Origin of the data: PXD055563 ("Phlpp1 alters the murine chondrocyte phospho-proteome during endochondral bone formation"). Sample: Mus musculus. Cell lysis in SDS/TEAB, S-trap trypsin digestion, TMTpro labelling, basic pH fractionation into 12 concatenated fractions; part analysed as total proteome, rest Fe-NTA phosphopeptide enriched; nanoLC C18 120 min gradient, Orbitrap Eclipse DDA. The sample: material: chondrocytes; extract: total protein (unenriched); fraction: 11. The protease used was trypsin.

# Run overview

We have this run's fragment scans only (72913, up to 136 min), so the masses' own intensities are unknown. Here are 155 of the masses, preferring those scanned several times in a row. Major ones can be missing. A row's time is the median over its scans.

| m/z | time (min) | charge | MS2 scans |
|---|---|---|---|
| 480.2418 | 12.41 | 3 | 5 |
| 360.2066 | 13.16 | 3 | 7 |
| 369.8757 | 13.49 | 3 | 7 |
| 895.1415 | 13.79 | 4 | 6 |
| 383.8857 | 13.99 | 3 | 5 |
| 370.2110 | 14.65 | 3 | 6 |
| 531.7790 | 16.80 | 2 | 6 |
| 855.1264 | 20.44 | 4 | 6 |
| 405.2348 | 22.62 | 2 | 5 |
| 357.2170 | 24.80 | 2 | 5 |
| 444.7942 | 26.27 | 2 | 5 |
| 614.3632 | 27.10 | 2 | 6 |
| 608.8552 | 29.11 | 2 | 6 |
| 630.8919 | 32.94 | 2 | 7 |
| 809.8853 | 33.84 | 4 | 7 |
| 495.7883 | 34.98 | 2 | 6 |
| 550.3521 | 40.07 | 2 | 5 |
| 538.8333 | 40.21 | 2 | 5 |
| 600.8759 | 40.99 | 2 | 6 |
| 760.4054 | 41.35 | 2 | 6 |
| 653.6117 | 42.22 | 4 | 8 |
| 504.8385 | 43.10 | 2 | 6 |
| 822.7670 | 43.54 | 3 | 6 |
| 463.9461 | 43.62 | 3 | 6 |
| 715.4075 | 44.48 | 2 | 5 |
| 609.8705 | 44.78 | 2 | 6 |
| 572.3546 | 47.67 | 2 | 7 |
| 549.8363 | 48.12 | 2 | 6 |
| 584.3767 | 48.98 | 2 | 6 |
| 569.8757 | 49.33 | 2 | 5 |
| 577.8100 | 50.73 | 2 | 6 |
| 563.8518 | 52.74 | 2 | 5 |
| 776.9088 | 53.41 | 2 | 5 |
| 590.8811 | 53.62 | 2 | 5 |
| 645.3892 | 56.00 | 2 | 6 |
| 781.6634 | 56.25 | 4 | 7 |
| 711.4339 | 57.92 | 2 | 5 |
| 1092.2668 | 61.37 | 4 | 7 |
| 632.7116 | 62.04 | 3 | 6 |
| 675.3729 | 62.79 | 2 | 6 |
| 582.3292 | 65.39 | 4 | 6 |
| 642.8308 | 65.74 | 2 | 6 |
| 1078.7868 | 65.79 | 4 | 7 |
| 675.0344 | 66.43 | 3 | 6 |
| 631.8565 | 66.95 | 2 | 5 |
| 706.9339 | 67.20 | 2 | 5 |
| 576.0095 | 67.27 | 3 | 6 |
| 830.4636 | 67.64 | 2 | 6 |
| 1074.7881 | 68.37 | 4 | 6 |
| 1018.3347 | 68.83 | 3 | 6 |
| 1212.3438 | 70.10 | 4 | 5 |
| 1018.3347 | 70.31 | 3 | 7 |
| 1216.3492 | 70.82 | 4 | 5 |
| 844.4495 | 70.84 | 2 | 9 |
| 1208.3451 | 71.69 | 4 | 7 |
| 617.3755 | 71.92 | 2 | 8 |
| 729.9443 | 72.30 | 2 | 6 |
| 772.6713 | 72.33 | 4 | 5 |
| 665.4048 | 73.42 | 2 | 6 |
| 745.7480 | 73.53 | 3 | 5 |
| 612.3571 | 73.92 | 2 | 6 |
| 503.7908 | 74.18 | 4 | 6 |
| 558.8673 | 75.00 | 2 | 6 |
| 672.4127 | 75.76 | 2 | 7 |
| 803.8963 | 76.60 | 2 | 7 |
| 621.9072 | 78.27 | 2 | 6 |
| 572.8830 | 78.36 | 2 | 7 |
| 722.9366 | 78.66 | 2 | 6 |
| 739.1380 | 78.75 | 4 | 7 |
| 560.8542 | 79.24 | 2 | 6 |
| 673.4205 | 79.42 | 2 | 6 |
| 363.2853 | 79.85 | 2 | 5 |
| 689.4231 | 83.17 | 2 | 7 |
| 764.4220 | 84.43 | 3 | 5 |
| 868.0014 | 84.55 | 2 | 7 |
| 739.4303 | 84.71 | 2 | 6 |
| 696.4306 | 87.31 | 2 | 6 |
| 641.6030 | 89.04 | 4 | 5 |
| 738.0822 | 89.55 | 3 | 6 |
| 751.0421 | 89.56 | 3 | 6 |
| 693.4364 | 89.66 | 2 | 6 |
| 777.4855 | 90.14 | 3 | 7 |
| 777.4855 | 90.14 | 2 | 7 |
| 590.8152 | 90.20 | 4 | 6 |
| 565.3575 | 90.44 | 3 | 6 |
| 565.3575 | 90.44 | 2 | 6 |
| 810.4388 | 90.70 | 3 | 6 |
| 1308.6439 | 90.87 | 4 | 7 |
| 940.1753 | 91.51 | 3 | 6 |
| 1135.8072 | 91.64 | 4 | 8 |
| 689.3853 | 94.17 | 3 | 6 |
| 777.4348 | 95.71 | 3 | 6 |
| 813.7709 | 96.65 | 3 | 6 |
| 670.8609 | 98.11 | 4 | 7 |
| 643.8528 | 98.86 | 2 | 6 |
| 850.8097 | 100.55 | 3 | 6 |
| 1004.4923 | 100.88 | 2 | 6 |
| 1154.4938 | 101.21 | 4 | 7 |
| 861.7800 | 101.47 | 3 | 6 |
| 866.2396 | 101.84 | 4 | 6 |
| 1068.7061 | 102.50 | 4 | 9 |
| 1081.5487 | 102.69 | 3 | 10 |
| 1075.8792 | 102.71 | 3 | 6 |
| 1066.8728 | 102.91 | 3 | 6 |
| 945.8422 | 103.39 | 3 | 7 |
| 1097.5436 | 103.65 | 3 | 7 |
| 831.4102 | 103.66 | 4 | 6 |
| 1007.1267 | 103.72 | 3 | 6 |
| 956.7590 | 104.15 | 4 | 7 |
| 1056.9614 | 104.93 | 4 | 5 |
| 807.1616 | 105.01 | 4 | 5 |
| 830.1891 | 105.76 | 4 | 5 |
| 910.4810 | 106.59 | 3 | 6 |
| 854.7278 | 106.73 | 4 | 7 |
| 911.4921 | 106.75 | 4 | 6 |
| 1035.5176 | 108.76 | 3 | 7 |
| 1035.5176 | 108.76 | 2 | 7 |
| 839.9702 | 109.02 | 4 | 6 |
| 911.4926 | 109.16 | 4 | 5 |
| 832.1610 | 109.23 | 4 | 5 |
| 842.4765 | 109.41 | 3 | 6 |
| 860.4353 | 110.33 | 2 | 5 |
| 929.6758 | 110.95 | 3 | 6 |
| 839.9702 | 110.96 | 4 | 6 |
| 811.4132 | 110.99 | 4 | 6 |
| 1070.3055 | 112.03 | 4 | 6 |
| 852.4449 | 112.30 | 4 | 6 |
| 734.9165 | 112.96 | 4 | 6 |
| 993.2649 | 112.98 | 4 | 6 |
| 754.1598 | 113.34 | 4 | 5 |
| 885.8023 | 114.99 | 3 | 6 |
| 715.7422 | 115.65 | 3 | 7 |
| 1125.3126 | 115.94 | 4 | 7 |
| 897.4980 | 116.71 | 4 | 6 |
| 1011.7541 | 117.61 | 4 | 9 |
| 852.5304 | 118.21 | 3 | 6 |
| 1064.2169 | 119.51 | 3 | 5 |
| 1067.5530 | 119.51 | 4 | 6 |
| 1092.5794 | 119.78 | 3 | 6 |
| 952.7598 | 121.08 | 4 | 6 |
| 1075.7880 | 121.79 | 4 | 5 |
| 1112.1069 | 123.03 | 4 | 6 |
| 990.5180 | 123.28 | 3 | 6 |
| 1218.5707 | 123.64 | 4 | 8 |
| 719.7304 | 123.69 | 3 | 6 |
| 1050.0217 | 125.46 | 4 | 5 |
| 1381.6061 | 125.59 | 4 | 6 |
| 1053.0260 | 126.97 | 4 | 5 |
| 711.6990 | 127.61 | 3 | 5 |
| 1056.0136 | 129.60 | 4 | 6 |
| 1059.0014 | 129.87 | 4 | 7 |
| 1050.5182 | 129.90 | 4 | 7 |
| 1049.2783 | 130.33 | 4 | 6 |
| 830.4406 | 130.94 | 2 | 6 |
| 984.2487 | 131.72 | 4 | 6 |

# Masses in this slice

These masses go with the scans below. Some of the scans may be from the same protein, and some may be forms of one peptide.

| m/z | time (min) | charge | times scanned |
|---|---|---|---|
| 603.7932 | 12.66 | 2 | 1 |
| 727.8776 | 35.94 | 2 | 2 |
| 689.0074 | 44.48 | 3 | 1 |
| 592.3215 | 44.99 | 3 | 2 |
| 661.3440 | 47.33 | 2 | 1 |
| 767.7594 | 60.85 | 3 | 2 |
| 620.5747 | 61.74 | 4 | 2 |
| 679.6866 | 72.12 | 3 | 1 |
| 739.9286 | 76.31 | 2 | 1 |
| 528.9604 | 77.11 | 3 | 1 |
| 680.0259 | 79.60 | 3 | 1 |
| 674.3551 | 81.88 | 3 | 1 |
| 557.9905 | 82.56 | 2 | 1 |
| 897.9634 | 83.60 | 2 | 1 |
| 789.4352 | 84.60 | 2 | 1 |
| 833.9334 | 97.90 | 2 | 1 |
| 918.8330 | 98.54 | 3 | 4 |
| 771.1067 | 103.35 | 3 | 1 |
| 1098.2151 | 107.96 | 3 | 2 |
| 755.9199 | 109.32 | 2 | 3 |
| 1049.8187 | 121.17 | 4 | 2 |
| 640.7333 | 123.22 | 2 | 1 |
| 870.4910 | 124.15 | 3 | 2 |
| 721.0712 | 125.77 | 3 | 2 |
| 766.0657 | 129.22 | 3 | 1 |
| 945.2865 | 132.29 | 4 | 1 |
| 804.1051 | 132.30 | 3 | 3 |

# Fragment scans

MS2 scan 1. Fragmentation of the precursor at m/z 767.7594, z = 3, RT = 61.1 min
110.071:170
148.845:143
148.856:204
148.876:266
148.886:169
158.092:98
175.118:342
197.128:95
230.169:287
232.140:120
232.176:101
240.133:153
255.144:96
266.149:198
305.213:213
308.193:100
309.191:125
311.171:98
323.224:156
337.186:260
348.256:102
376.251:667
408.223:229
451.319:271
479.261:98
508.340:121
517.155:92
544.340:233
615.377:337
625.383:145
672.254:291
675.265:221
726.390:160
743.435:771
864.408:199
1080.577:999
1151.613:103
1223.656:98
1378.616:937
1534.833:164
Possible identities:
1. (+304.21)-APAAQPPAAAAPSAVGSPAAAPR	highly likely, 90%
Source protein: Coiled-coil-helix-coiled-coil-helix domain-containing protein 2 (Chchd2, Q9D1L0)
Matched peaks: [(175.118, "y1"), (726.390, "y8"), (1080.577, "y12"), (1151.613, "y13"), (376.251, "b1"), (544.340, "b3"), (615.377, "b4"), (743.435, "b5"), (158.092, "y1-NH3"), (255.144, "y2-NH3"), (348.256, "a1"), (240.133, "internal-PAA"), (266.149, "internal-PPA"), (311.171, "internal-PAAA"), (337.186, "internal-PPAA"), (408.223, "internal-PPAAA"), (479.261, "internal-PPAAAA"), (305.213, "tag ion")]

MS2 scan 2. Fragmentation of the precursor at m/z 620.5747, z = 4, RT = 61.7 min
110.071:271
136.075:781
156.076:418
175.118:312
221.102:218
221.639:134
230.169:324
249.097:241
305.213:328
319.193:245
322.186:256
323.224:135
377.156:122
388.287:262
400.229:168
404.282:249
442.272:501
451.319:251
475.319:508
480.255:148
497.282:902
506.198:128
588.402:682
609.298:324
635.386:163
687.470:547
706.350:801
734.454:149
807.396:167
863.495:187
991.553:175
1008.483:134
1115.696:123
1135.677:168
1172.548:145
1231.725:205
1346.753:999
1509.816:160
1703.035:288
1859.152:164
Possible identities:
1. (+304.21)-HIK(+304.21)EN(+0.98)DYYTPTGEFR	highly likely, 95%
Source protein: Dolichyl-diphosphooligosaccharide--protein glycosyltransferase subunit STT3A (Stt3a, P46978)
Matched peaks: [(175.118, "y1"), (322.186, "y2"), (609.298, "y5"), (706.350, "y6"), (807.396, "y7"), (442.272, "b1"), (221.639, "b1^2+"), (1231.725, "b5"), (1346.753, "b6"), (1509.816, "b7"), (110.071, "H immonium"), (136.075, "Y immonium"), (305.213, "tag ion")]

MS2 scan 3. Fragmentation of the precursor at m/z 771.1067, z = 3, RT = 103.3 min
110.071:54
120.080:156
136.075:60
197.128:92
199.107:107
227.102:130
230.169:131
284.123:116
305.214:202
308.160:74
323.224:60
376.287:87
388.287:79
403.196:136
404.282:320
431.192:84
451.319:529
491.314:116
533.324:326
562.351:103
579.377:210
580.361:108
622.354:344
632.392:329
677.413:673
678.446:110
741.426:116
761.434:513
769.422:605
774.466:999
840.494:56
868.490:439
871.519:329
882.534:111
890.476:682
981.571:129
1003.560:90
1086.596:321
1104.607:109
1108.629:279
Possible identities:
1. (+304.21)-VEVEEITVPEGFVQK(+304.21)	almost certain, 99%
Source protein: L-fucose kinase (Fcsk, Q7TMC8)
Matched peaks: [(451.319, "y1"), (579.377, "y2"), (678.446, "y3"), (882.534, "y5"), (1108.629, "y7"), (404.282, "b1"), (533.324, "b2"), (632.392, "b3"), (761.434, "b4"), (890.476, "b5"), (1003.560, "b6"), (1104.607, "b7"), (562.351, "y2-NH3"), (1086.596, "b7-H2O"), (376.287, "a1"), (197.128, "internal-VP"), (199.107, "internal-PE-CO"), (227.102, "internal-PE"), (284.123, "internal-PEG"), (431.192, "internal-PEGF"), (120.080, "F immonium"), (305.214, "tag ion")]
Probable co-eluting peptide: (+304.21)-VSMFVLGTGDEPPPEK(+304.21) (3+), giving b2 491.314, y2 580.361, b3 622.354, y3 677.413, b4 769.422, y4 774.466, b5 868.490, y5 871.519, b6 981.571

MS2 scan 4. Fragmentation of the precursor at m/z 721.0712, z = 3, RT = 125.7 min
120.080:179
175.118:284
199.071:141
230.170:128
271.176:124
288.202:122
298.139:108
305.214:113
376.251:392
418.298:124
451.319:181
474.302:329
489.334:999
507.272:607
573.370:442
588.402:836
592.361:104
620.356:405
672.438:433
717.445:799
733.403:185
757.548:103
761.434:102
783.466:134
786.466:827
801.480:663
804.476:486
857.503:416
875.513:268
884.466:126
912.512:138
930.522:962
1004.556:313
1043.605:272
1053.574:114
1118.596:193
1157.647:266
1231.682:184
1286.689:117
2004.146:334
Possible identities:
1. (+304.21)-AIVESAENLEEVVSVLR	almost certain, 99%
Source protein: UPF0415 protein C7orf25 homolog (Q91WD4)
Matched peaks: [(175.118, "y1"), (288.202, "y2"), (474.302, "y4"), (573.370, "y5"), (672.438, "y6"), (801.480, "y7"), (930.522, "y8"), (1043.605, "y9"), (1157.647, "y10"), (1286.689, "y11"), (376.251, "b1"), (489.334, "b2"), (588.402, "b3"), (717.445, "b4"), (804.476, "b5"), (875.513, "b6"), (1004.556, "b7"), (1118.596, "b8"), (1231.682, "b9"), (271.176, "y2-NH3"), (783.466, "y7-H2O"), (912.512, "y8-H2O"), (786.466, "b5-H2O"), (857.503, "b6-H2O"), (305.214, "tag ion")]

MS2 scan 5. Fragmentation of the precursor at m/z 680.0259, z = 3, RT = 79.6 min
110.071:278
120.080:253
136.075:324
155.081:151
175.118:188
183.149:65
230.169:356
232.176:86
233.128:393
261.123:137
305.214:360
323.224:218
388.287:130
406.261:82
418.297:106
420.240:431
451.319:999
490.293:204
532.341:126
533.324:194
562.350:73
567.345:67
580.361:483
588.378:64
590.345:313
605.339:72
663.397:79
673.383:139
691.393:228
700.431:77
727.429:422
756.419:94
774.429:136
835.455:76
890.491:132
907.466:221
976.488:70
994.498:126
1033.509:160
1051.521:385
Possible identities:
1. (+304.21)-DLGTTDSGPYFEK(+304.21)	almost certain, 99%
Source protein: Trinucleotide repeat-containing gene 6B protein (Tnrc6b, Q8BKI2)
Matched peaks: [(451.319, "y1"), (580.361, "y2"), (727.429, "y3"), (890.491, "y4"), (420.240, "b1"), (533.324, "b2"), (590.345, "b3"), (691.393, "b4"), (907.466, "b6"), (994.498, "b7"), (1051.521, "b8"), (673.383, "b4-H2O"), (774.429, "b5-H2O"), (976.488, "b7-H2O"), (1033.509, "b8-H2O"), (562.350, "a3"), (663.397, "a4"), (155.081, "internal-GP"), (233.128, "internal-PY-CO"), (261.123, "internal-PY"), (120.080, "F immonium"), (136.075, "Y immonium"), (305.214, "tag ion")]

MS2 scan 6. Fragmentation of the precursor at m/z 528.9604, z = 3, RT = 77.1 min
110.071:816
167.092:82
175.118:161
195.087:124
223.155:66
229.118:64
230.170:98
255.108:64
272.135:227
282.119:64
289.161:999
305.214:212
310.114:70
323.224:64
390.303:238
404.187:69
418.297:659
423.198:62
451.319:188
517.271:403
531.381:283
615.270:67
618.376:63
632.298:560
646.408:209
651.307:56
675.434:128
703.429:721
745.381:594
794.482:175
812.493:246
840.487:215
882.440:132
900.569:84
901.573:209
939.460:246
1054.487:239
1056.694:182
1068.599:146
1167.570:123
Possible identities:
1. (+304.21)-IIN(+0.98)GHLDLDNR	almost certain, 99%
Source protein: E3 UFM1-protein ligase 1 (Ufl1, Q8CCJ3)
Matched peaks: [(175.118, "y1"), (289.161, "y2"), (404.187, "y3"), (517.271, "y4"), (632.298, "y5"), (745.381, "y6"), (882.440, "y7"), (939.460, "y8"), (1054.487, "y9"), (1167.570, "y10"), (418.297, "b1"), (531.381, "b2"), (646.408, "b3"), (703.429, "b4"), (840.487, "b5"), (1068.599, "b7"), (272.135, "y2-NH3"), (615.270, "y5-NH3"), (390.303, "a1"), (675.434, "a4"), (812.493, "a5"), (167.092, "internal-GH-CO"), (195.087, "internal-GH"), (229.118, "internal-IN(+0.98)"), (310.114, "internal-N(+0.98)GH"), (423.198, "internal-IN(+0.98)GH"), (110.071, "H immonium"), (305.214, "tag ion")]

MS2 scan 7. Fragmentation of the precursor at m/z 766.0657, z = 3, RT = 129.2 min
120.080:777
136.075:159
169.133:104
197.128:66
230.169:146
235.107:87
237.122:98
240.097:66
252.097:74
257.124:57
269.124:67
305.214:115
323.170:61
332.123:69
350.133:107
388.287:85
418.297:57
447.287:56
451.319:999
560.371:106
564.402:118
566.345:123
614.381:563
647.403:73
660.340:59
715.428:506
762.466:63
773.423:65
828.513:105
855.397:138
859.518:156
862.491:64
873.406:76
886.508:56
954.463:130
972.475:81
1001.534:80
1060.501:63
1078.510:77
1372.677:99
Possible identities:
1. NGPVEGAFTVFSDFLTYK(+304.21)	highly likely, 90%
Source protein: Cathepsin B (Ctsb, P10605)
Matched peaks: [(451.319, "y1"), (614.381, "y2"), (715.428, "y3"), (828.513, "y4"), (269.124, "b3"), (873.406, "b9"), (972.475, "b10"), (252.097, "b3-NH3"), (855.397, "b9-H2O"), (954.463, "b10-H2O"), (169.133, "internal-PV-CO"), (197.128, "internal-PV"), (235.107, "internal-FS"), (332.123, "internal-FSD-H2O"), (350.133, "internal-FSD"), (120.080, "F immonium"), (136.075, "Y immonium"), (305.214, "tag ion")]

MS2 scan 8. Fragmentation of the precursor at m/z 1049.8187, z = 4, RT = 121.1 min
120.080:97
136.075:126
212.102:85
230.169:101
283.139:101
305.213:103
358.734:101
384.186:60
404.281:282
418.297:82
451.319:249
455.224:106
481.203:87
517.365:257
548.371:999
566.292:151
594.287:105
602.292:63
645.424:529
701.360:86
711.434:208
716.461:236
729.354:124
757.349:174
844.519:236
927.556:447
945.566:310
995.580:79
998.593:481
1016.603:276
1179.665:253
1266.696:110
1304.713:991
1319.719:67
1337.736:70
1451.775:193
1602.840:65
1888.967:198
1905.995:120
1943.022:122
Possible identities:
1. (+304.21)-VIQAQTAYSANPASQAFVLVDASAALPPDGNLYPK(+304.21)	almost certain, 99%
Source protein: Syntenin-1 (Sdcbp, O08992)
Matched peaks: [(451.319, "y1"), (548.371, "y2"), (711.434, "y3"), (995.580, "y6"), (1304.713, "y9"), (404.281, "b1"), (517.365, "b2"), (645.424, "b3"), (716.461, "b4"), (844.519, "b5"), (945.566, "b6"), (1016.603, "b7"), (1179.665, "b8"), (1266.696, "b9"), (1337.736, "b10"), (1451.775, "b11"), (1905.995, "b16"), (927.556, "b6-H2O"), (998.593, "b7-H2O"), (1319.719, "b10-H2O"), (1602.840, "b13-NH3"), (1888.967, "b16-NH3"), (212.102, "internal-NP"), (283.139, "internal-ANP"), (384.186, "internal-PASQ"), (455.224, "internal-PASQA"), (481.203, "internal-PPDGN"), (594.287, "internal-PPDGNL"), (602.292, "internal-PASQAF"), (120.080, "F immonium"), (136.075, "Y immonium"), (305.213, "tag ion")]

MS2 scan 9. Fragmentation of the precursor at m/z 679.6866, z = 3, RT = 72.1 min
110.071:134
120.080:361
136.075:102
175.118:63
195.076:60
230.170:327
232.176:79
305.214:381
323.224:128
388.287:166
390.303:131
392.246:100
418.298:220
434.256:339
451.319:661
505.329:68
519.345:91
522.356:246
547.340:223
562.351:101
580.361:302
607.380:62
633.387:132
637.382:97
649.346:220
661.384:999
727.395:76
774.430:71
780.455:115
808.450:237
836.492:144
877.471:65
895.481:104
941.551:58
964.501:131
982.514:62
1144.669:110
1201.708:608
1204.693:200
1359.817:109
Possible identities:
1. (+304.21)-ELNFSSAEQM(+15.99)EK(+304.21)	almost certain, 99%
Source protein: Retinal rod rhodopsin-sensitive cGMP 3',5'-cyclic phosphodiesterase subunit delta (Pde6d, O55057)
Matched peaks: [(451.319, "y1"), (580.361, "y2"), (727.395, "y3"), (434.256, "b1"), (547.340, "b2"), (661.384, "b3"), (808.450, "b4"), (895.481, "b5"), (982.514, "b6"), (562.351, "y2-H2O"), (877.471, "b5-H2O"), (964.501, "b6-H2O"), (519.345, "a2"), (633.387, "a3"), (780.455, "a4"), (120.080, "F immonium"), (305.214, "tag ion")]

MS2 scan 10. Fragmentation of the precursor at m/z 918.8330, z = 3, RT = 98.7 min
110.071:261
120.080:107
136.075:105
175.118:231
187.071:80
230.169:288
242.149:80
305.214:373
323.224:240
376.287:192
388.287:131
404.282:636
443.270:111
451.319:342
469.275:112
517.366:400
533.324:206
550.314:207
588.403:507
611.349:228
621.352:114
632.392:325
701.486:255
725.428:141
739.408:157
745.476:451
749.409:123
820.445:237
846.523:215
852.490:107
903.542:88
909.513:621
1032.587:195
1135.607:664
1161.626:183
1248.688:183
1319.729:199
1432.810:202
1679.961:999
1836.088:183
Possible identities:
1. (+304.21)-VEVITGEEAESNVLQIQC(+57.02)K(+304.21)	almost certain, 99%
Source protein: Ran-binding protein 3 (Ranbp3, Q9CT10)
Matched peaks: [(451.319, "y1"), (611.349, "y2"), (739.408, "y3"), (852.490, "y4"), (404.282, "b1"), (533.324, "b2"), (632.392, "b3"), (745.476, "b4"), (846.523, "b5"), (903.542, "b6"), (1032.587, "b7"), (1161.626, "b8"), (376.287, "a1"), (305.214, "tag ion")]

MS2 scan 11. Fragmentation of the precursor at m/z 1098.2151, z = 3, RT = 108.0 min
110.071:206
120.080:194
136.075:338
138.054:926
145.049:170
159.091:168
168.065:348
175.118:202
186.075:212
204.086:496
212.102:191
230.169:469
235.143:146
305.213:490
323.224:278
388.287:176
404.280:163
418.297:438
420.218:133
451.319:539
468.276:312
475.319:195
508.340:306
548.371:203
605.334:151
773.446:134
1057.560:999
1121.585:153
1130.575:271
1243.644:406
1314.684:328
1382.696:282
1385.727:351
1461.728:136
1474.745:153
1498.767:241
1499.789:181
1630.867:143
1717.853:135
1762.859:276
Possible identities:
1. (+304.21)-IGPGSGFSNFNPNSNPSAWPALVQEGTSR	highly likely, 90%
Source protein: Trinucleotide repeat-containing gene 6B protein (Tnrc6b, Q8BKI2)
Matched peaks: [(175.118, "y1"), (420.218, "y4"), (1057.560, "y10"), (1243.644, "y11"), (1314.684, "y12"), (1498.767, "y14"), (418.297, "b1"), (475.319, "b2"), (773.446, "b6"), (1121.585, "b9"), (1382.696, "b11"), (1461.728, "b12-H2O"), (212.102, "internal-GPG"), (120.080, "F immonium"), (159.091, "W immonium"), (305.213, "tag ion")]

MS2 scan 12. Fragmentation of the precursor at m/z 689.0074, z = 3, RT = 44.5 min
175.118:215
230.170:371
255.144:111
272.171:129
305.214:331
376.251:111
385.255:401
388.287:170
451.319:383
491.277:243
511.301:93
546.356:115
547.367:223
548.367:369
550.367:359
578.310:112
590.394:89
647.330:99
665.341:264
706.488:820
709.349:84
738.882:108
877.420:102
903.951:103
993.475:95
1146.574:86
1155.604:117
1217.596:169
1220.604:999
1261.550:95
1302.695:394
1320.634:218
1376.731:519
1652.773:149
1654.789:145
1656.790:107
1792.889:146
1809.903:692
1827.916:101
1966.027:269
Possible identities: no peptide assigned

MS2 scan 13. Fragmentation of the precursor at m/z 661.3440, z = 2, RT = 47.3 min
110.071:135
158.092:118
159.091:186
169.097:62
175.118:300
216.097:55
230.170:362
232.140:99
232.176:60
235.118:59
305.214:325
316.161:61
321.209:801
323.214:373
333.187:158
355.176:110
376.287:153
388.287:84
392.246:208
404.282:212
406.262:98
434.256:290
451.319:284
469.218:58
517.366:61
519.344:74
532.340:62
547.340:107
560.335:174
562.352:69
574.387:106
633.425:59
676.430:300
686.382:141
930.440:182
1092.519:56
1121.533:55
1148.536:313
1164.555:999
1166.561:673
Possible identities:
1. (+304.21)-SPAWNETGR	almost certain, 99%
Source protein: Trinucleotide repeat-containing gene 6B protein (Tnrc6b, Q8BKI2)
Matched peaks: [(175.118, "y1"), (232.140, "y2"), (333.187, "y3"), (930.440, "y8"), (392.246, "b1"), (560.335, "b3"), (158.092, "y1-NH3"), (316.161, "y3-NH3"), (532.340, "a3"), (159.091, "W immonium"), (305.214, "tag ion")]

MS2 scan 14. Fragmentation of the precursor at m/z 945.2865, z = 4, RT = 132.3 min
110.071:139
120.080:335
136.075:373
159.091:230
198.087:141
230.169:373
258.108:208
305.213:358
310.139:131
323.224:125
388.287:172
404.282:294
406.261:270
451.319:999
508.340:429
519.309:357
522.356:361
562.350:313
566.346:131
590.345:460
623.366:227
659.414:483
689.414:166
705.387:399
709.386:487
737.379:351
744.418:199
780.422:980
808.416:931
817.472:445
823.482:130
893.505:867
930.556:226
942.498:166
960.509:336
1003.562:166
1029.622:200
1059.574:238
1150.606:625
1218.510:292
Possible identities:
1. (+304.21)-TPSVQLVQSWYIQSLQELLDFK(+304.21)DK(+304.21)	highly likely, 90%
Source protein: [Pyruvate dehydrogenase (acetyl-transferring)] kinase isozyme 1, mitochondrial (Pdk1, Q8BFP9)
Matched peaks: [(451.319, "y1"), (566.346, "y2"), (406.261, "b1"), (590.345, "b3"), (689.414, "b4"), (817.472, "b5"), (930.556, "b6"), (1029.622, "b7"), (562.350, "a3"), (120.080, "F immonium"), (136.075, "Y immonium"), (159.091, "W immonium"), (305.213, "tag ion")]

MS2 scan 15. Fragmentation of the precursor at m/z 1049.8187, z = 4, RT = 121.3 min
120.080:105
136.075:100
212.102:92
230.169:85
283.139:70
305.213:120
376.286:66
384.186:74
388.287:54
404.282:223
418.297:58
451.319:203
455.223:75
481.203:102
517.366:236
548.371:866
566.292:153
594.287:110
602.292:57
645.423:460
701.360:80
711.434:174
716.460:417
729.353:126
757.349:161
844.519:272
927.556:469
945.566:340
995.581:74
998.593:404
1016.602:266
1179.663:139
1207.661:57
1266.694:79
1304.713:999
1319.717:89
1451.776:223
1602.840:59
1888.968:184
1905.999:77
Same precursor as scan 8 and at about the same time. The peaks in common include scan 8's b9, b11, b16, y1, y2, y3, y6 and y9.
Possible identities:
1. (+304.21)-VIQAQTAYSANPASQAFVLVDASAALPPDGNLYPK(+304.21)	almost certain, 99%
Source protein: Syntenin-1 (Sdcbp, O08992)
Matched peaks: [(451.319, "y1"), (548.371, "y2"), (711.434, "y3"), (995.581, "y6"), (1207.661, "y8"), (1304.713, "y9"), (404.282, "b1"), (517.366, "b2"), (645.423, "b3"), (716.460, "b4"), (844.519, "b5"), (945.566, "b6"), (1016.602, "b7"), (1179.663, "b8"), (1266.694, "b9"), (1451.776, "b11"), (1905.999, "b16"), (927.556, "b6-H2O"), (998.593, "b7-H2O"), (1319.717, "b10-H2O"), (1602.840, "b13-NH3"), (1888.968, "b16-NH3"), (376.286, "a1"), (212.102, "internal-NP"), (283.139, "internal-ANP"), (384.186, "internal-PASQ"), (455.223, "internal-PASQA"), (481.203, "internal-PPDGN"), (594.287, "internal-PPDGNL"), (602.292, "internal-PASQAF"), (120.080, "F immonium"), (136.075, "Y immonium"), (305.213, "tag ion")]

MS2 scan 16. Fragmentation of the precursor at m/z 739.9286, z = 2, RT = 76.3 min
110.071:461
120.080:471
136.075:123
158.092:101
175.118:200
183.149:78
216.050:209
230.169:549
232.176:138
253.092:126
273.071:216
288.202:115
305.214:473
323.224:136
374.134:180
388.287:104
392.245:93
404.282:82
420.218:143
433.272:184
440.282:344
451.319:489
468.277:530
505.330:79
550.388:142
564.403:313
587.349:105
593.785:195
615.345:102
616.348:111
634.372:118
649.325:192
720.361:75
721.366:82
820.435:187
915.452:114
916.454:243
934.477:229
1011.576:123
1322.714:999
Possible identities:
1. (+304.21)-YFQGDLK(+304.21)	highly likely, 95%
Source protein: [Pyruvate dehydrogenase (acetyl-transferring)] kinase isozyme 1, mitochondrial (Pdk1, Q8BFP9) (or a close relative)
Matched peaks: [(451.319, "y1"), (564.403, "y2"), (1011.576, "y6"), (468.277, "b1"), (615.345, "b2"), (915.452, "b5"), (440.282, "a1"), (587.349, "a2"), (120.080, "F immonium"), (136.075, "Y immonium"), (305.214, "tag ion")]

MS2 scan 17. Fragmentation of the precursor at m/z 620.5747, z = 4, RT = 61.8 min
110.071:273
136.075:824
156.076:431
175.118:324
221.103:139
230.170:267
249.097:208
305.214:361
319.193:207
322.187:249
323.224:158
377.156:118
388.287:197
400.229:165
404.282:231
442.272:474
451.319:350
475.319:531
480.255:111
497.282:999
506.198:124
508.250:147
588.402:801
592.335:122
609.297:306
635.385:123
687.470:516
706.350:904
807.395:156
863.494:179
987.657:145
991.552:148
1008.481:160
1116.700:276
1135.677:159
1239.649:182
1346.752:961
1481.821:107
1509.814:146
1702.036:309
Same precursor as scan 2 and at about the same time. Recurring here: scan 2's b1, b6, b7, y1, y2, y5, y6 and y7.
Possible identities:
1. (+304.21)-HIK(+304.21)EN(+0.98)DYYTPTGEFR	highly likely, 95%
Source protein: Dolichyl-diphosphooligosaccharide--protein glycosyltransferase subunit STT3A (Stt3a, P46978)
Matched peaks: [(175.118, "y1"), (322.187, "y2"), (508.250, "y4"), (609.297, "y5"), (706.350, "y6"), (807.395, "y7"), (442.272, "b1"), (987.657, "b3"), (1116.700, "b4"), (1346.752, "b6"), (1509.814, "b7"), (1481.821, "a7"), (110.071, "H immonium"), (136.075, "Y immonium"), (305.214, "tag ion")]

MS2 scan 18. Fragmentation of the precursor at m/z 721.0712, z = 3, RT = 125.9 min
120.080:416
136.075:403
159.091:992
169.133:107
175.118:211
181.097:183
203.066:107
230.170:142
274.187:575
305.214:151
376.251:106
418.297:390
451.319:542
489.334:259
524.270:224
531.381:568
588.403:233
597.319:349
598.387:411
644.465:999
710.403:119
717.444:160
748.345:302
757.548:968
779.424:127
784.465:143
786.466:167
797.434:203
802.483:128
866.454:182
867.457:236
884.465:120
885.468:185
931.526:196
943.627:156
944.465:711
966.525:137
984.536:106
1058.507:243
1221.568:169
Same precursor as scan 4 and at about the same time. Shared peaks include that scan's b1, b2, b3, b4 and y1.
Possible identities:
1. (+304.21)-AIVESAENLEEVVSVLR	highly likely, 90%
Source protein: UPF0415 protein C7orf25 homolog (Q91WD4)
Matched peaks: [(175.118, "y1"), (376.251, "b1"), (489.334, "b2"), (588.403, "b3"), (717.444, "b4"), (786.466, "b5-H2O"), (305.214, "tag ion")]

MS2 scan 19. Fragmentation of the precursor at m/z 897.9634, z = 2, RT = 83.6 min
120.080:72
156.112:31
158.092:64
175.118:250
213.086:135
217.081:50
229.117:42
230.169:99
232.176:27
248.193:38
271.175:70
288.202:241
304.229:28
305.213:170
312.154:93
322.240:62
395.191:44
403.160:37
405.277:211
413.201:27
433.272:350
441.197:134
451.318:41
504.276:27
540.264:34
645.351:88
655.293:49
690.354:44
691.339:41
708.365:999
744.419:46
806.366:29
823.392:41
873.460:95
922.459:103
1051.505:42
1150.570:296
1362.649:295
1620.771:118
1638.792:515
Possible identities:
1. (+304.21)-QPDVEVDGFSELR	almost certain, 99%
Source protein: Poly [ADP-ribose] polymerase (Parp1, Q921K2)
Matched peaks: [(175.118, "y1"), (288.202, "y2"), (504.276, "y4"), (708.365, "y6"), (823.392, "y7"), (922.459, "y8"), (1051.505, "y9"), (1150.570, "y10"), (1362.649, "y12"), (433.272, "b1"), (645.351, "b3"), (744.419, "b4"), (873.460, "b5"), (158.092, "y1-NH3"), (271.175, "y2-NH3"), (690.354, "y6-H2O"), (691.339, "y6-NH3"), (806.366, "y7-NH3"), (405.277, "a1"), (213.086, "internal-PD"), (217.081, "internal-SE"), (229.117, "internal-VE"), (312.154, "internal-PDV"), (441.197, "internal-PDVE"), (540.264, "internal-PDVEV"), (655.293, "internal-PDVEVD"), (120.080, "F immonium"), (305.213, "tag ion")]

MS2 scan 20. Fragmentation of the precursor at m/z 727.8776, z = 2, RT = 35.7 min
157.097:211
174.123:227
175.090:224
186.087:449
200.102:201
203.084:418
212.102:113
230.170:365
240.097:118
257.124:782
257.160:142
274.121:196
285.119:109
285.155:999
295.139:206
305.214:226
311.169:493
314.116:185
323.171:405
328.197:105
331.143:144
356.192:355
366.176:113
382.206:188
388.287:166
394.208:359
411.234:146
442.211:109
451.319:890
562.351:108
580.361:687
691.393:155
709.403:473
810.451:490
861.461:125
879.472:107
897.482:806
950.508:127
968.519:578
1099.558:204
Possible identities:
1. VGQAMASTEEK(+304.21)	almost certain, 99%
Source protein: Dolichyl-diphosphooligosaccharide--protein glycosyltransferase subunit STT3A (Stt3a, P46978)
Matched peaks: [(451.319, "y1"), (580.361, "y2"), (709.403, "y3"), (810.451, "y4"), (897.482, "y5"), (968.519, "y6"), (1099.558, "y7"), (157.097, "b2"), (285.155, "b3"), (356.192, "b4"), (562.351, "y2-H2O"), (691.393, "y3-H2O"), (879.472, "y5-H2O"), (950.508, "y6-H2O"), (257.160, "a3"), (328.197, "a4"), (175.090, "internal-AM-CO"), (186.087, "internal-GQ"), (200.102, "internal-QA"), (203.084, "internal-AM"), (257.124, "internal-GQA"), (274.121, "internal-AMA"), (331.143, "internal-QAM"), (305.214, "tag ion")]

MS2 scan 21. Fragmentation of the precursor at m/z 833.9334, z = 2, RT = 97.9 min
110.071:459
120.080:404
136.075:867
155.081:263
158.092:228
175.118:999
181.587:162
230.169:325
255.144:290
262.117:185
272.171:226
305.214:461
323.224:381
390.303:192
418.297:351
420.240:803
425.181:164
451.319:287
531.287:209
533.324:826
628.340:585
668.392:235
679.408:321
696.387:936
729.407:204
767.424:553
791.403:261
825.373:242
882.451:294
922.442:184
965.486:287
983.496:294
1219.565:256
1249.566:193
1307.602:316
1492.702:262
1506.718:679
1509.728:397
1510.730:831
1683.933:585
Possible identities:
1. (+304.21)-LFNYMYSTAPR	almost certain, 99%
Source protein: [Pyruvate dehydrogenase (acetyl-transferring)] kinase isozyme 1, mitochondrial (Pdk1, Q8BFP9) (or a close relative)
Matched peaks: [(175.118, "y1"), (272.171, "y2"), (531.287, "y5"), (1249.566, "y10"), (418.297, "b1"), (679.408, "b3"), (158.092, "y1-NH3"), (255.144, "y2-NH3"), (390.303, "a1"), (425.181, "internal-FNY"), (120.080, "F immonium"), (136.075, "Y immonium"), (305.214, "tag ion")]

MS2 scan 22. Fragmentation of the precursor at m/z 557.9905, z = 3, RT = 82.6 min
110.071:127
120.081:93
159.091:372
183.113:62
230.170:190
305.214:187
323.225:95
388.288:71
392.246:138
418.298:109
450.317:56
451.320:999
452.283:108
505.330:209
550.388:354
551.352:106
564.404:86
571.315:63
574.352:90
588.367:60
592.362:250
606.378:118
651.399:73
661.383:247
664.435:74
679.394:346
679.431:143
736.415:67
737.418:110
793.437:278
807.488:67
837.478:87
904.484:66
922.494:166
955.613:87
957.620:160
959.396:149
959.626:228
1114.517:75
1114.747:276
Possible identities:
1. (+304.21)-SLSSWGAEVK(+304.21)	almost certain, 99%
Source protein: Poly [ADP-ribose] polymerase (Parp1, Q921K2)
Matched peaks: [(451.320, "y1"), (550.388, "y2"), (679.431, "y3"), (807.488, "y5"), (392.246, "b1"), (505.330, "b2"), (592.362, "b3"), (679.394, "b4"), (922.494, "b6"), (574.352, "b3-H2O"), (661.383, "b4-H2O"), (904.484, "b6-H2O"), (651.399, "a4"), (159.091, "W immonium"), (305.214, "tag ion")]

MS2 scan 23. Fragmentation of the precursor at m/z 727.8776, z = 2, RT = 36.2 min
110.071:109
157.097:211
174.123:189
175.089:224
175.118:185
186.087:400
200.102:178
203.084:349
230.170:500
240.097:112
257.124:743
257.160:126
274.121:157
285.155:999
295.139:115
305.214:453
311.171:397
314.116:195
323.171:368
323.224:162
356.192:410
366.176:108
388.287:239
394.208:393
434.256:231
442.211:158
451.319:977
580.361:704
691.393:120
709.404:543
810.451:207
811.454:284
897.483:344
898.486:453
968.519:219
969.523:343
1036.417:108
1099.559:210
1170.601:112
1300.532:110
Same precursor as scan 20. Recurring here: scan 20's b4, y1, y2, y3, y4, y5, y6 and y7.
Possible identities:
1. VGQAMASTEEK(+304.21)	almost certain, 99%
Source protein: Dolichyl-diphosphooligosaccharide--protein glycosyltransferase subunit STT3A (Stt3a, P46978)
Matched peaks: [(451.319, "y1"), (580.361, "y2"), (709.404, "y3"), (810.451, "y4"), (897.483, "y5"), (968.519, "y6"), (1099.559, "y7"), (1170.601, "y8"), (157.097, "b2"), (285.155, "b3"), (356.192, "b4"), (691.393, "y3-H2O"), (257.160, "a3"), (175.089, "internal-AM-CO"), (186.087, "internal-GQ"), (200.102, "internal-QA"), (203.084, "internal-AM"), (257.124, "internal-GQA"), (274.121, "internal-AMA"), (305.214, "tag ion")]

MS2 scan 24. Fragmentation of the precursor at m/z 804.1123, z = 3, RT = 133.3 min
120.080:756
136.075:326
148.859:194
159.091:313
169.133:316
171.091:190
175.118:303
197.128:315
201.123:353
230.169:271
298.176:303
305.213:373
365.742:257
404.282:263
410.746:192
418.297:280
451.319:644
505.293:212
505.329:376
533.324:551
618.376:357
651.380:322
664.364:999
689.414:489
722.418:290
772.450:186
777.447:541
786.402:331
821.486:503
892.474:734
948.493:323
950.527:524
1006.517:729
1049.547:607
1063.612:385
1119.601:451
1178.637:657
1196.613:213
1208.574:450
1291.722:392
Possible identities:
1. (+304.21)-VEMLDNLLDIEVAYSLLR	almost certain, 99%
Source protein: Poly [ADP-ribose] polymerase (Parp1, Q921K2)
Matched peaks: [(175.118, "y1"), (651.380, "y5"), (722.418, "y6"), (821.486, "y7"), (950.527, "y8"), (1063.612, "y9"), (1178.637, "y10"), (1291.722, "y11"), (404.282, "b1"), (533.324, "b2"), (664.364, "b3"), (777.447, "b4"), (892.474, "b5"), (1006.517, "b6"), (1119.601, "b7"), (505.329, "a2"), (201.123, "internal-SL"), (136.075, "Y immonium"), (305.213, "tag ion")]

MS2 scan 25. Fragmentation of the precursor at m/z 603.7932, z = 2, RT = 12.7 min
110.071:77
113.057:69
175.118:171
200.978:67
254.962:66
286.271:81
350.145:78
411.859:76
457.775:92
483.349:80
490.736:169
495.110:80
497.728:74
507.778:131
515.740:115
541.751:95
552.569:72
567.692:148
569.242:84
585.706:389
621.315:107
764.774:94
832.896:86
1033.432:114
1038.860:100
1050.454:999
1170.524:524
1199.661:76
Possible identities: unknown

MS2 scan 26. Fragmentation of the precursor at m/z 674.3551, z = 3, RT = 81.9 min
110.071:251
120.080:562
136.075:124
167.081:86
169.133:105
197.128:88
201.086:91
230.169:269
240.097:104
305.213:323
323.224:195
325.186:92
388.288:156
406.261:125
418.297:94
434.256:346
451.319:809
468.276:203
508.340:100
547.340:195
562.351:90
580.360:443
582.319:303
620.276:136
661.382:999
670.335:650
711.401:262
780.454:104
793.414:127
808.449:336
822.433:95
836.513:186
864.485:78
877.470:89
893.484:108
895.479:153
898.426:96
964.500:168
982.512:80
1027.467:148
Against scan 9, this peptide measures about 15.99 Da lighter. Recurring here: scan 9's b1, b2, b3, b4, b5, b6, y1 and y2. Shifted by that mass: that scan's y3 to 711.401.
Possible identities:
1. (+304.21)-ELNFSSAEQMEK(+304.21)	almost certain, 99%
Source protein: Retinal rod rhodopsin-sensitive cGMP 3',5'-cyclic phosphodiesterase subunit delta (Pde6d, O55057)
Matched peaks: [(451.319, "y1"), (580.360, "y2"), (711.401, "y3"), (434.256, "b1"), (547.340, "b2"), (661.382, "b3"), (808.449, "b4"), (895.479, "b5"), (982.512, "b6"), (562.351, "y2-H2O"), (822.433, "y4-NH3"), (877.470, "b5-H2O"), (964.500, "b6-H2O"), (406.261, "a1"), (780.454, "a4"), (201.086, "internal-AE"), (120.080, "F immonium"), (305.213, "tag ion")]

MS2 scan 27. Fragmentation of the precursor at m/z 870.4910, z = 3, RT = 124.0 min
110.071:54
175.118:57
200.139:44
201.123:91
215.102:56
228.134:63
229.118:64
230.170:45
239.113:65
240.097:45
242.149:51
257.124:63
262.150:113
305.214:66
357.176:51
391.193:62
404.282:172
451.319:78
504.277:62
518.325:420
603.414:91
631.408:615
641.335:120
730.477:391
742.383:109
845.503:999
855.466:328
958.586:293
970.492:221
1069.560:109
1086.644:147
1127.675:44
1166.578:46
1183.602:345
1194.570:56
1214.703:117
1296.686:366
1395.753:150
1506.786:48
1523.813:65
Possible identities:
1. (+304.21)-VNIVDLQQVINVDLTHIESR	almost certain, 99%
Source protein: E3 UFM1-protein ligase 1 (Ufl1, Q8CCJ3)
Matched peaks: [(175.118, "y1"), (262.150, "y2"), (391.193, "y3"), (504.277, "y4"), (641.335, "y5"), (742.383, "y6"), (855.466, "y7"), (970.492, "y8"), (1069.560, "y9"), (1183.602, "y10"), (1296.686, "y11"), (1395.753, "y12"), (1523.813, "y13"), (404.282, "b1"), (518.325, "b2"), (631.408, "b3"), (730.477, "b4"), (845.503, "b5"), (958.586, "b6"), (1086.644, "b7"), (1214.703, "b8"), (1166.578, "y10-NH3"), (1506.786, "y13-NH3"), (603.414, "a3"), (200.139, "internal-NI-CO"), (201.123, "internal-DL-CO"), (215.102, "internal-VD"), (228.134, "internal-NI"), (229.118, "internal-DL"), (239.113, "internal-TH"), (242.149, "internal-LQ"), (257.124, "internal-QQ"), (357.176, "internal-DLQ"), (110.071, "H immonium"), (305.214, "tag ion")]

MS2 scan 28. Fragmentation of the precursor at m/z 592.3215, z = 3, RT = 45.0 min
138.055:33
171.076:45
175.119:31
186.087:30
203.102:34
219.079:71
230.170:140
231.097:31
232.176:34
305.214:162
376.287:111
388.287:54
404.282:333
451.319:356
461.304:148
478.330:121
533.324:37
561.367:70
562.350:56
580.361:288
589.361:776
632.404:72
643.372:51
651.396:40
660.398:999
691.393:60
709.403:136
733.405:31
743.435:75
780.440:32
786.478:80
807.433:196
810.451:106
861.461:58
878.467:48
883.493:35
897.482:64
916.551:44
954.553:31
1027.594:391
Against scan 20, the neutral mass is about 320.20 Da heavier. Shared peaks include that scan's y1, y2, y3, y4 and y5.
Possible identities:
1. (+304.21)-VGQAM(+15.99)ASTEEK(+304.21)	almost certain, 99%
Source protein: Dolichyl-diphosphooligosaccharide--protein glycosyltransferase subunit STT3A (Stt3a, P46978)
Matched peaks: [(451.319, "y1"), (580.361, "y2"), (709.403, "y3"), (810.451, "y4"), (897.482, "y5"), (404.282, "b1"), (461.304, "b2"), (589.361, "b3"), (660.398, "b4"), (807.433, "b5"), (878.467, "b6"), (562.350, "y2-H2O"), (691.393, "y3-H2O"), (643.372, "b4-NH3"), (743.435, "b5-CH4SO"), (376.287, "a1"), (561.367, "a3"), (632.404, "a4"), (186.087, "internal-GQ"), (203.102, "internal-TE-CO"), (219.079, "internal-AM(+15.99)"), (231.097, "internal-TE"), (305.214, "tag ion")]

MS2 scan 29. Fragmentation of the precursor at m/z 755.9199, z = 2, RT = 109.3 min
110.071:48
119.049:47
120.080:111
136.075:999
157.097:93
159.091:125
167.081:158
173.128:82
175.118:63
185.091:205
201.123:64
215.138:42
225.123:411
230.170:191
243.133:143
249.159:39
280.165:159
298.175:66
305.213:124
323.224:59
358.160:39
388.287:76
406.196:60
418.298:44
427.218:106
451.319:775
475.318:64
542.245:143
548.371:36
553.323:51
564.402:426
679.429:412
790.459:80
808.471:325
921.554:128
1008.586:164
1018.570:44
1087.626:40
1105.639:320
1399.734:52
Possible identities:
1. (+42.01)-SLYPSLEDLK(+304.21)	almost certain, 99%
Source protein: Syntenin-1 (Sdcbp, O08992)
Matched peaks: [(451.319, "y1"), (564.402, "y2"), (679.429, "y3"), (808.471, "y4"), (921.554, "y5"), (1008.586, "y6"), (1105.639, "y7"), (553.323, "y7^2+"), (243.133, "b2"), (406.196, "b3"), (790.459, "y4-H2O"), (1087.626, "y7-H2O"), (225.123, "b2-H2O"), (215.138, "a2"), (157.097, "internal-PS-CO"), (167.081, "internal-PS-H2O"), (173.128, "internal-SL-CO"), (185.091, "internal-PS"), (201.123, "internal-SL"), (280.165, "internal-PSL-H2O"), (298.175, "internal-PSL"), (358.160, "internal-LED"), (427.218, "internal-PSLE"), (542.245, "internal-PSLED"), (136.075, "Y immonium"), (305.213, "tag ion")]

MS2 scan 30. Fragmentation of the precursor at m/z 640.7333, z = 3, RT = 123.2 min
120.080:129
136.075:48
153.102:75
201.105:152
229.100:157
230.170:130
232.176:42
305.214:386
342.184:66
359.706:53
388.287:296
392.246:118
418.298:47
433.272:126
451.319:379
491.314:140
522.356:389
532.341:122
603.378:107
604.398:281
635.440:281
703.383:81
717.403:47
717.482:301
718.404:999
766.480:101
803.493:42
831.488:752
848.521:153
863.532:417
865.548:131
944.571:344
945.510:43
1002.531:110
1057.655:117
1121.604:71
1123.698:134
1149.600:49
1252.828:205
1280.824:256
Possible identities:
1. (+304.21)-QVADIILPMLAK(+304.21)	almost certain, 99%
Source protein: Huntingtin (Htt, P42859)
Matched peaks: [(451.319, "y1"), (522.356, "y2"), (635.440, "y3"), (766.480, "y4"), (863.532, "y5"), (433.272, "b1"), (532.341, "b2"), (603.378, "b3"), (718.404, "b4"), (831.488, "b5"), (944.571, "b6"), (1057.655, "b7"), (803.493, "a5"), (201.105, "internal-PM-CO"), (229.100, "internal-PM"), (342.184, "internal-LPM"), (305.214, "tag ion")]

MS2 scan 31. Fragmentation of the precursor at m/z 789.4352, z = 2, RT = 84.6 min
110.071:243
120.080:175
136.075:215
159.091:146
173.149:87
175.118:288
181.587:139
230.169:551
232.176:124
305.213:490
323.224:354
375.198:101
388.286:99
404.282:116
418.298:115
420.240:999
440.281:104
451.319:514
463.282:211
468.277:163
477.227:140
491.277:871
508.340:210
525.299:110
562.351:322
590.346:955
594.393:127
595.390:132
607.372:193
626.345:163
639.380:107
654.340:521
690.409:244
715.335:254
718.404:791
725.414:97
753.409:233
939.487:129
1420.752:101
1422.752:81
Possible identities:
1. (+304.21)-YGEVWMGK(+304.21)	almost certain, 99%
Source protein: Bone morphogenetic protein receptor type-1A (Bmpr1a, P36895) (or a close relative)
Matched peaks: [(451.319, "y1"), (508.340, "y2"), (639.380, "y3"), (468.277, "b1"), (525.299, "b2"), (654.340, "b3"), (753.409, "b4"), (939.487, "b5"), (440.281, "a1"), (626.345, "a3"), (725.414, "a4"), (136.075, "Y immonium"), (159.091, "W immonium"), (305.213, "tag ion")]

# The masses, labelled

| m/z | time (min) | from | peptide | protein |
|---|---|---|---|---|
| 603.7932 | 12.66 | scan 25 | unknown | - |
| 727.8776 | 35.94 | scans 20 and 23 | VGQAMASTEEK(+304.21) | Stt3a |
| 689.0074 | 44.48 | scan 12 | unknown | - |
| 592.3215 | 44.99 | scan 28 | (+304.21)-VGQAM(+15.99)ASTEEK(+304.21) | Stt3a |
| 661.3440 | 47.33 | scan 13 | (+304.21)-SPAWNETGR | Tnrc6b |
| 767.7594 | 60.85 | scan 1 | (+304.21)-APAAQPPAAAAPSAVGSPAAAPR | Chchd2 |
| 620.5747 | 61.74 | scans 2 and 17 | (+304.21)-HIK(+304.21)EN(+0.98)DYYTPTGEFR | Stt3a |
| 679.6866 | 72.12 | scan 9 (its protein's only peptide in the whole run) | (+304.21)-ELNFSSAEQM(+15.99)EK(+304.21) | Pde6d (rests on one peptide) |
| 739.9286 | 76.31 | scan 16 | (+304.21)-YFQGDLK(+304.21) | Pdk1 (or a close relative) |
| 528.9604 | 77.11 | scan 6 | (+304.21)-IIN(+0.98)GHLDLDNR | Ufl1 |
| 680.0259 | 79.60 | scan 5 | (+304.21)-DLGTTDSGPYFEK(+304.21) | Tnrc6b |
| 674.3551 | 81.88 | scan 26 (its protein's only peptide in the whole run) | (+304.21)-ELNFSSAEQMEK(+304.21) | Pde6d (rests on one peptide) |
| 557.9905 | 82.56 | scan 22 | (+304.21)-SLSSWGAEVK(+304.21) | Parp1 |
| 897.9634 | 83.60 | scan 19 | (+304.21)-QPDVEVDGFSELR | Parp1 |
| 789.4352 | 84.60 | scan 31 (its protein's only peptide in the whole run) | (+304.21)-YGEVWMGK(+304.21) | Bmpr1a (or a close relative) (rests on one peptide) |
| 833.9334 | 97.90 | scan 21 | (+304.21)-LFNYMYSTAPR | Pdk1 (or a close relative) |
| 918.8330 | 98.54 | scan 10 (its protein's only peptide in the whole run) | (+304.21)-VEVITGEEAESNVLQIQC(+57.02)K(+304.21) | Ranbp3 (rests on one peptide) |
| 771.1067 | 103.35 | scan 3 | (+304.21)-VEVEEITVPEGFVQK(+304.21) | Fcsk |
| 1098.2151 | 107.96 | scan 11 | (+304.21)-IGPGSGFSNFNPNSNPSAWPALVQEGTSR | Tnrc6b |
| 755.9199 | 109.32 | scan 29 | (+42.01)-SLYPSLEDLK(+304.21) | Sdcbp |
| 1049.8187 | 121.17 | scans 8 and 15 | (+304.21)-VIQAQTAYSANPASQAFVLVDASAALPPDGNLYPK(+304.21) | Sdcbp |
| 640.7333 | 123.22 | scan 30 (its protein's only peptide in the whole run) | (+304.21)-QVADIILPMLAK(+304.21) | Htt (rests on one peptide) |
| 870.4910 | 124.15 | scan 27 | (+304.21)-VNIVDLQQVINVDLTHIESR | Ufl1 |
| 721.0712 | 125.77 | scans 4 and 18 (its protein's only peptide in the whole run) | (+304.21)-AIVESAENLEEVVSVLR | UPF0415 protein C7orf25 homolog (Q91WD4) (rests on one peptide) |
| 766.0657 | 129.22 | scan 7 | NGPVEGAFTVFSDFLTYK(+304.21) | Ctsb |
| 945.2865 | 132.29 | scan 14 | (+304.21)-TPSVQLVQSWYIQSLQELLDFK(+304.21)DK(+304.21) | Pdk1 |
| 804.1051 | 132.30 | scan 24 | (+304.21)-VEMLDNLLDIEVAYSLLR | Parp1 |

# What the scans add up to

- Scans 2, 17, 20, 23 and 28: 2 peptides of Dolichyl-diphosphooligosaccharide--protein glycosyltransferase subunit STT3A (Stt3a, P46978). These scans cover residues 555-565 and 611-625 of its 705 residues.
- Scans 5, 11 and 13: 3 peptides of Trinucleotide repeat-containing gene 6B protein (Tnrc6b, Q8BKI2). These scans cover residues 330-358, 840-848 and 1155-1167 of its 1810 residues.
- Scans 6 and 27: 2 peptides of E3 UFM1-protein ligase 1 (Ufl1, Q8CCJ3). These scans cover residues 77-96 and 164-174 of its 793 residues.
- Scans 8, 15 and 29: 2 peptides of Syntenin-1 (Sdcbp, O08992). These scans cover residues 2-11 and 15-49 of its 299 residues.
- Scans 14, 16 and 21: 3 peptides of [Pyruvate dehydrogenase (acetyl-transferring)] kinase isozyme 1, mitochondrial (Pdk1, Q8BFP9). These scans cover residues 104-127, 329-339 and 366-372 of its 434 residues. 2 of the peptides could also come from a close relative.
- Scans 19, 22 and 24: 3 peptides of Poly [ADP-ribose] polymerase (Parp1, Q921K2). These scans cover residues 66-78, 478-487 and 762-779 of its 1014 residues.